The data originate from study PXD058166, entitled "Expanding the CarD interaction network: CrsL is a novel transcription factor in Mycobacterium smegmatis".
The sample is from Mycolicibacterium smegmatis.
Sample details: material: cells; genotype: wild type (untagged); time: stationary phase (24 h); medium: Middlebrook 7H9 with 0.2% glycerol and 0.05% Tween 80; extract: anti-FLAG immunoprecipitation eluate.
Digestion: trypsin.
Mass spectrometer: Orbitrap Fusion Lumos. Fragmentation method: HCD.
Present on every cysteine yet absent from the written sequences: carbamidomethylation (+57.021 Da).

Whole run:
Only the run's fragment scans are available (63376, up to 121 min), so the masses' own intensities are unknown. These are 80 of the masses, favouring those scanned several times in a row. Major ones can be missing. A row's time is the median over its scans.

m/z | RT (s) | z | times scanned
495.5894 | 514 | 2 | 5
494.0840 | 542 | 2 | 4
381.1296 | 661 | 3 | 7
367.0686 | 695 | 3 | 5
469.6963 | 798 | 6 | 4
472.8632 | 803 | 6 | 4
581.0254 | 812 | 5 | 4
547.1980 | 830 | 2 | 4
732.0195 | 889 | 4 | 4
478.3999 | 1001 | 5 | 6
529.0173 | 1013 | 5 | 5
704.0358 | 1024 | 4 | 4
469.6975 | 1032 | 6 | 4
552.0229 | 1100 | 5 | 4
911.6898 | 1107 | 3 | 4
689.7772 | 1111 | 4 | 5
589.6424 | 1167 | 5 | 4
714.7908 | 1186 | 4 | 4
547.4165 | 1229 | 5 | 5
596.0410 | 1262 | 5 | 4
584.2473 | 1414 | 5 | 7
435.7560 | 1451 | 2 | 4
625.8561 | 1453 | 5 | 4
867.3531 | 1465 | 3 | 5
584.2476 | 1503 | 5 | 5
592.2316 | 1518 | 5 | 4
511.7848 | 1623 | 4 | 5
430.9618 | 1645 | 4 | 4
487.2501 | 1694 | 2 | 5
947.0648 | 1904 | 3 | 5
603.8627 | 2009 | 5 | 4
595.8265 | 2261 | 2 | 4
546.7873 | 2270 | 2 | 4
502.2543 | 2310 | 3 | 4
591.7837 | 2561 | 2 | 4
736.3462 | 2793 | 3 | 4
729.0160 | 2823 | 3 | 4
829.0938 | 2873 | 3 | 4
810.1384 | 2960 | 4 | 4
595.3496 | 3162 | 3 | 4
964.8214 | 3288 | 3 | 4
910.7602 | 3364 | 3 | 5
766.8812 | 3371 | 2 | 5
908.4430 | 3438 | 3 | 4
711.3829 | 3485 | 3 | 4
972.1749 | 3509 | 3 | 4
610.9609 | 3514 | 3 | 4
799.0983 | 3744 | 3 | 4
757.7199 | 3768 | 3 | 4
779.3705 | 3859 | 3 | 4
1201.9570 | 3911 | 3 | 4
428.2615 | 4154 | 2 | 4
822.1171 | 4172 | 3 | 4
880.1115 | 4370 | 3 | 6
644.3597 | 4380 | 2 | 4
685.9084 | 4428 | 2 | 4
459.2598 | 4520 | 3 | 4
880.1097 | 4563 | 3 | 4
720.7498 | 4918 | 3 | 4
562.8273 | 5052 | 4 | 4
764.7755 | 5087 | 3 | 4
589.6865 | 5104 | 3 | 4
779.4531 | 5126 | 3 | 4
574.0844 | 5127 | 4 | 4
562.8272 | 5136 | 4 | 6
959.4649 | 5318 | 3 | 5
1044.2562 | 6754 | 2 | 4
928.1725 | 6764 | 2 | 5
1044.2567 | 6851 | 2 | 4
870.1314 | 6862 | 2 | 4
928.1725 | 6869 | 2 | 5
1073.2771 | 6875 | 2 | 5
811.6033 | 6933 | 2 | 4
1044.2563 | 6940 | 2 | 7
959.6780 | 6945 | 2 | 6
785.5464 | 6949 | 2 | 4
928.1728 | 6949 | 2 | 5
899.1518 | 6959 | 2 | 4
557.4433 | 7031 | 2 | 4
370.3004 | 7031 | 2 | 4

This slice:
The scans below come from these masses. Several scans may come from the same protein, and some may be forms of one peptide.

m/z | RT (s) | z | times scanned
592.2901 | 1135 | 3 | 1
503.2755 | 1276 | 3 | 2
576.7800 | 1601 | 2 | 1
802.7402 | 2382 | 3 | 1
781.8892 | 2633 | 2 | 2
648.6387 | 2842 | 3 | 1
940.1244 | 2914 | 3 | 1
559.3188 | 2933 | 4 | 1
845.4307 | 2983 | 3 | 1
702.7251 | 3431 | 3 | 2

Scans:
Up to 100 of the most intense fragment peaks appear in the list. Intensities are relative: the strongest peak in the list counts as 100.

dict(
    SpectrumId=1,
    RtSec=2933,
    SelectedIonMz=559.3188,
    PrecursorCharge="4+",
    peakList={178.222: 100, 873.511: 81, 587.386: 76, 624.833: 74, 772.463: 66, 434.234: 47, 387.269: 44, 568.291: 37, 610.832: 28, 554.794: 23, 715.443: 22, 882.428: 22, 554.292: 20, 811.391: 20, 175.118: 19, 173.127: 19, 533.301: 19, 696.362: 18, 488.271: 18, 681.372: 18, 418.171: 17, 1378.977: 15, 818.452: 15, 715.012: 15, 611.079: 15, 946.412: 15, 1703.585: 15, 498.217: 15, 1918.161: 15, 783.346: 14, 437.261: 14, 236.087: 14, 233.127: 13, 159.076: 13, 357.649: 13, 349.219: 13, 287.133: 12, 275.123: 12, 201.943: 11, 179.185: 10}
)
ID: KEKVDFAGPYLITGQSLLVR
Est. probability: 0.90
What each peak is: {"y8": 873.511, "y5": 587.386, "b11^2": 624.833, "y7": 772.463, "y3": 387.269, "b10^2": 568.291, "y6": 715.443, "y1": 175.118, "b13^3": 488.271, "b12^2": 681.372, "y8^2": 437.261, "int TG": 159.076, "y6-H2O^2": 349.219, "int TGQ": 287.133}
Probable co-eluting peptide: VTPAEEAVADYVTSAR/3 at m/z 560.28, with y4 434.234, y5 533.301, y6 696.362, y7 811.391, y8 882.428

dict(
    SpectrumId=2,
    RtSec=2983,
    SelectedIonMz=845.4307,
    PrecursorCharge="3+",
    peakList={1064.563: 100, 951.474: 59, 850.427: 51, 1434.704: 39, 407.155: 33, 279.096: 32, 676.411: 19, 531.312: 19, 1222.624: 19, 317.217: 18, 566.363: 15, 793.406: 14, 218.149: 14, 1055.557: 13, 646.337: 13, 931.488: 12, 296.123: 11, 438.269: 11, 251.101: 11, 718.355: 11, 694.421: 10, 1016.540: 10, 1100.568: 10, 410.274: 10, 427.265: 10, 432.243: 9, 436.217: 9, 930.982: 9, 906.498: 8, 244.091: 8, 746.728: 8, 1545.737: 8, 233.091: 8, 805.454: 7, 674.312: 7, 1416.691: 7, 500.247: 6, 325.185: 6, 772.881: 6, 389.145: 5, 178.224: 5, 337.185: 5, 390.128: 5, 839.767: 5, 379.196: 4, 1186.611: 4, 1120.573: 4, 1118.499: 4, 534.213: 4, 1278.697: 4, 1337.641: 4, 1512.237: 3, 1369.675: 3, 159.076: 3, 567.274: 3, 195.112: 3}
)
ID: YDQPGLGLKQPDGTLTGFDVDVAK
Est. probability: 0.99
What each peak is: {"y10": 1064.563, "y9": 951.474, "y8": 850.427, "y14": 1434.704, "b3": 407.155, "b2": 279.096, "y5": 531.312, "y12": 1222.624, "y3": 317.217, "int PGLGLK": 566.363, "y7": 793.406, "y2": 218.149, "y21-H2O^2": 1055.557, "y6": 646.337, "y18^2 13C": 931.488, "int PGLGL": 438.269, "a2": 251.101, "b10": 1100.568, "int GLKQ": 427.265, "y4": 432.243, "y18^2": 930.982, "int DQ": 244.091, "y15-NH3": 1545.737, "b6": 674.312, "y14-H2O": 1416.691, "int PGLG": 325.185, "y15-H2O^2": 772.881, "b3-H2O": 389.145, "b3-NH3": 390.128, "y13": 1337.641, "b13": 1369.675, "int GT": 159.076}

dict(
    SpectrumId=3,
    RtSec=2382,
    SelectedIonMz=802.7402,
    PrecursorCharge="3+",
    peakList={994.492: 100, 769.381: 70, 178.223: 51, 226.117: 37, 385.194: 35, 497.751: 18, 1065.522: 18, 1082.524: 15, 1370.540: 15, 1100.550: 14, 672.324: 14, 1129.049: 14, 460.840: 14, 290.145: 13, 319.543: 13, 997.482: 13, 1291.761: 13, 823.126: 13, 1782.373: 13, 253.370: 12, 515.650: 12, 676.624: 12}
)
ID: EAFDKNLGPAGIQAPQPPAVDRD
Est. probability: 0.90
What each peak is: {"y9": 994.492, "y7": 769.381, "int PQ": 226.117, "y7^2": 385.194, "y9^2": 497.751, "y10": 1065.522, "b11-H2O": 1082.524, "y6": 672.324, "y2": 290.145}

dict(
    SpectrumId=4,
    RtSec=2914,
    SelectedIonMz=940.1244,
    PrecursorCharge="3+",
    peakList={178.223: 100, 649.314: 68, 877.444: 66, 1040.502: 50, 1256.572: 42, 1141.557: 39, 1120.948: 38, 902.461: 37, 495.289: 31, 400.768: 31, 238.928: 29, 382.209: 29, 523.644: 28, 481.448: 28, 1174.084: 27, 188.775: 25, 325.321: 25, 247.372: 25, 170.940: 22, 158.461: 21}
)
ID: IKDEYPGVQLQQYDTYSACVEALK
Est. probability: 0.90
What each peak is: {"b5": 649.314, "y8": 877.444, "y9": 1040.502, "y11": 1256.572, "y10": 1141.557, "b8": 902.461, "int PGVQL": 495.289, "int PGVQ": 382.209}

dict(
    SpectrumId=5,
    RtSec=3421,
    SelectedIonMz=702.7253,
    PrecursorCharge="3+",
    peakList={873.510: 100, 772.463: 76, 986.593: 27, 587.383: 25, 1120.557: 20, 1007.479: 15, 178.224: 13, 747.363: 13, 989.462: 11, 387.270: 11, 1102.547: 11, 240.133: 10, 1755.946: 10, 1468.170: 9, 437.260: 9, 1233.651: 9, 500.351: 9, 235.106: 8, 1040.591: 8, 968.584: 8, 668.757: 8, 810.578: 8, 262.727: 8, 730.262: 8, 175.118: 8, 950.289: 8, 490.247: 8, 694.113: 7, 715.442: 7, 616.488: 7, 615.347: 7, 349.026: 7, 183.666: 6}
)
Against scan 1, this peptide measures about 128.09 Da lighter. Shared peaks include scan 1's y1, y3, y5, y6, y7, y8 and y8^2.
ID: EKVDFAGPYLITGQSLLVR
Est. probability: 0.99
What each peak is: {"y8": 873.510, "y7": 772.463, "y9": 986.593, "y5": 587.383, "b10": 1120.557, "b9": 1007.479, "b7": 747.363, "b9-H2O": 989.462, "y3": 387.270, "b10-H2O": 1102.547, "b2-H2O": 240.133, "y8^2": 437.260, "b11": 1233.651, "y4": 500.351, "y9-H2O": 968.584, "y1": 175.118, "y6": 715.442}

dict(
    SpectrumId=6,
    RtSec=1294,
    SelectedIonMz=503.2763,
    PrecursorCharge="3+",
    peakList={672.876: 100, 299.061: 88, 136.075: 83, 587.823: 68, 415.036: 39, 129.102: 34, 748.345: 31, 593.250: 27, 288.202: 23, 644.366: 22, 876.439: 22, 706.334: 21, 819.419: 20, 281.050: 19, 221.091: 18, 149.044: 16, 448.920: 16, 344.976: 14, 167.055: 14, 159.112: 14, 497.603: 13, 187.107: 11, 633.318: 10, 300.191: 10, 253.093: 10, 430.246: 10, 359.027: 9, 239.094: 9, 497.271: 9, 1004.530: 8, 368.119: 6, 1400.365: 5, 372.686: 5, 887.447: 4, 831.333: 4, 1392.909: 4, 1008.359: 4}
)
ID: YGIGLKKDDTELR
Est. probability: 0.99
What each peak is: {"y12^2": 672.876, "imm. Y": 136.075, "y10^2": 587.823, "y6": 748.345, "y2": 288.202, "y11^2": 644.366, "y7": 876.439, "b2": 221.091, "y12^3": 448.920, "parent-NH3^3": 497.603, "y5": 633.318, "parent-H2O^3": 497.271, "y8": 1004.530}
Probable co-eluting peptide: SVLISDSER/2 at m/z 503.26, with b2 187.107, b3 300.191, y5 593.250, y6 706.334, y7 819.419

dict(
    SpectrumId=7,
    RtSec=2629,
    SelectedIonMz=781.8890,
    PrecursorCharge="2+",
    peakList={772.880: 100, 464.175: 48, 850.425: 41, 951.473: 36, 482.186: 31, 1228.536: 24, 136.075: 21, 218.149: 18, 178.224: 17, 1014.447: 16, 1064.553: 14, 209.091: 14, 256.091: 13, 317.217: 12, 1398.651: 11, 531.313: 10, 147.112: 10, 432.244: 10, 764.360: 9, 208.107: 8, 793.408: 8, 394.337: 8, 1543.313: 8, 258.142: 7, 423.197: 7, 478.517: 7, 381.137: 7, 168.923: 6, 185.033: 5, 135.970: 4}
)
Compared with scan 2, the neutral mass is about 971.51 Da lighter. Recurring here: scan 2's y2, y3, y4, y5, y7, y8, y9 and y10.
ID: QPDGTLTGFDVDVAK
Est. probability: 0.99
What each peak is: {"parent-H2O^2": 772.880, "y8": 850.425, "y9": 951.473, "b5-NH3": 482.186, "b12-H2O": 1228.536, "y2": 218.149, "b10-H2O": 1014.447, "y10": 1064.553, "b2-NH3": 209.091, "y3": 317.217, "b14-H2O": 1398.651, "y5": 531.313, "y1": 147.112, "y4": 432.244, "b2-H2O": 208.107, "y7": 793.408, "b4-NH3": 381.137}

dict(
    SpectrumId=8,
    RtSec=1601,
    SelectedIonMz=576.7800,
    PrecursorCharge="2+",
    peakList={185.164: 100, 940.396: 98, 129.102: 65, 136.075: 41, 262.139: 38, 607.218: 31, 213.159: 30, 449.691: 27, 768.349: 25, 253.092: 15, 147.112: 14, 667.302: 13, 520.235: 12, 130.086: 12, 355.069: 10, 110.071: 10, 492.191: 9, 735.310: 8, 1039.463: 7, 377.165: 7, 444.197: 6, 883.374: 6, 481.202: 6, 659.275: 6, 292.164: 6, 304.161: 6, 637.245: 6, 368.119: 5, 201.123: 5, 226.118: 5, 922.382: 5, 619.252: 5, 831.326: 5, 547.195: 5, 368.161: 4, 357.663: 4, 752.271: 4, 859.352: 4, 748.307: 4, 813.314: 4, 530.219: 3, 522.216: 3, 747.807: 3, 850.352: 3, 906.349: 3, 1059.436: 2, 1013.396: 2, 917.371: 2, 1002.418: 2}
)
ID: LVGDTFSEER
Est. probability: 0.99
What each peak is: {"a2": 185.164, "y8": 940.396, "b2": 213.159, "y6": 768.349, "y5": 667.302, "y4": 520.235, "y9": 1039.463, "y7": 883.374, "y2": 304.161, "y8-H2O": 922.382}

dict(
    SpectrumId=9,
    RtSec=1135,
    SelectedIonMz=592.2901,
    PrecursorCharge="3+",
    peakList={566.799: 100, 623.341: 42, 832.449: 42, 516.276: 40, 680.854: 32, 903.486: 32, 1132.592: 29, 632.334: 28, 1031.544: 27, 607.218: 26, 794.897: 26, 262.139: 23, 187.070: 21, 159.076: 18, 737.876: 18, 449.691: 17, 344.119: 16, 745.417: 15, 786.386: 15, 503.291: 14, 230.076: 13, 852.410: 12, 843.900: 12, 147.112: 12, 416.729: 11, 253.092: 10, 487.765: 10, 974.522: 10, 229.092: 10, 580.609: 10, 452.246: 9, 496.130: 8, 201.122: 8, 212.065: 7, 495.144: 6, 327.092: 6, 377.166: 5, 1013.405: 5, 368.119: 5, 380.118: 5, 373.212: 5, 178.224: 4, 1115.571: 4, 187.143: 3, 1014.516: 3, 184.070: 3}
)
ID: ADNNDITGAASLENNKK
Est. probability: 0.99
What each peak is: {"y11^2": 566.799, "y12^2": 623.341, "y7": 832.449, "y10^2": 516.276, "y13^2": 680.854, "y8": 903.486, "y11": 1132.592, "y5": 632.334, "y10": 1031.544, "y15^2": 794.897, "b2": 187.070, "a2": 159.076, "y14^2": 737.876, "int DNN": 344.119, "y6": 745.417, "y15-NH3^2": 786.386, "y4": 503.291, "int DN": 230.076, "y16^2": 852.410, "y16-NH3^2": 843.900, "y1": 147.112, "y7^2": 416.729, "y9^2": 487.765, "y9": 974.522, "int NN": 229.092, "y8^2": 452.246, "int SL": 201.122, "b11-NH3": 1013.405, "y6^2": 373.212, "y11-NH3": 1115.571, "y10-NH3": 1014.516}

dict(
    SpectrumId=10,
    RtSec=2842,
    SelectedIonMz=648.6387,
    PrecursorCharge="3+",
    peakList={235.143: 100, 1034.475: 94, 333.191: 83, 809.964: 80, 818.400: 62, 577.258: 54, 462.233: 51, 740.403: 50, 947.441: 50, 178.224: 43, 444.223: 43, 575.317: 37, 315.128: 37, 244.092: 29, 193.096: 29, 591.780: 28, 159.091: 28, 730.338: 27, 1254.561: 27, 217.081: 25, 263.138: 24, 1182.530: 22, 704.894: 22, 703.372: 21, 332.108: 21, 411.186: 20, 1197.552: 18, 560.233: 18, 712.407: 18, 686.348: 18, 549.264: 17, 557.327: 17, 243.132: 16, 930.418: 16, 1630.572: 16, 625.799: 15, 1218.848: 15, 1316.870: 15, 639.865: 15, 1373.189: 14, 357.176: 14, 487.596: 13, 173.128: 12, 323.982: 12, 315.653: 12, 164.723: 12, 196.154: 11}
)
ID: YVANELGYSEDQIEWK
Est. probability: 0.99
What each peak is: {"a2": 235.143, "y8": 1034.475, "y2": 333.191, "y6": 818.400, "b5": 577.258, "y3": 462.233, "y7": 947.441, "y3-H2O": 444.223, "y4": 575.317, "int ANE": 315.128, "int NE": 244.092, "imm. W": 159.091, "b7-NH3": 730.338, "y10": 1254.561, "int SE": 217.081, "b2": 263.138, "y5": 703.372, "int SED": 332.108, "b5-NH3": 560.233, "y5-NH3": 686.348, "a5": 549.264, "int EL": 243.132, "y7-NH3": 930.418, "int NEL": 357.176}

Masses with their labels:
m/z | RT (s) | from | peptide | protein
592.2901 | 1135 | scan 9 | ADNNDITGAASLENNKK | Glutamate binding protein (A0QVX3)
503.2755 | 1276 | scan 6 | YGIGLKKDDTELR | Glutamate binding protein (A0QVX3)
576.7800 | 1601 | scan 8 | LVGDTFSEER | Glutamate binding protein (A0QVX3)
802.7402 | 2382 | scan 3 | EAFDKNLGPAGIQAPQPPAVDRD | Glutamate binding protein (A0QVX3)
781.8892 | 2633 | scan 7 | QPDGTLTGFDVDVAK | Glutamate binding protein (A0QVX3)
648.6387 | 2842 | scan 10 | YVANELGYSEDQIEWK | Glutamate binding protein (A0QVX3)
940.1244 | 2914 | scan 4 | IKDEYPGVQLQQYDTYSACVEALK | Glutamate binding protein (A0QVX3)
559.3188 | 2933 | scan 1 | KEKVDFAGPYLITGQSLLVR | Glutamate binding protein (A0QVX3)
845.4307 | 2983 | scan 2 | YDQPGLGLKQPDGTLTGFDVDVAK | Glutamate binding protein (A0QVX3)
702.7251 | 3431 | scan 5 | EKVDFAGPYLITGQSLLVR | Glutamate binding protein (A0QVX3)

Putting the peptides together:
- Scans 1, 2, 3, 4, 5, 6, 7, 8, 9 and 10: 10 peptides of Glutamate binding protein (MSMEG_2727, A0QVX3). These scans cover residues 43-82, 112-148, 161-184, 211-233 and 251-273 of its 273 residues.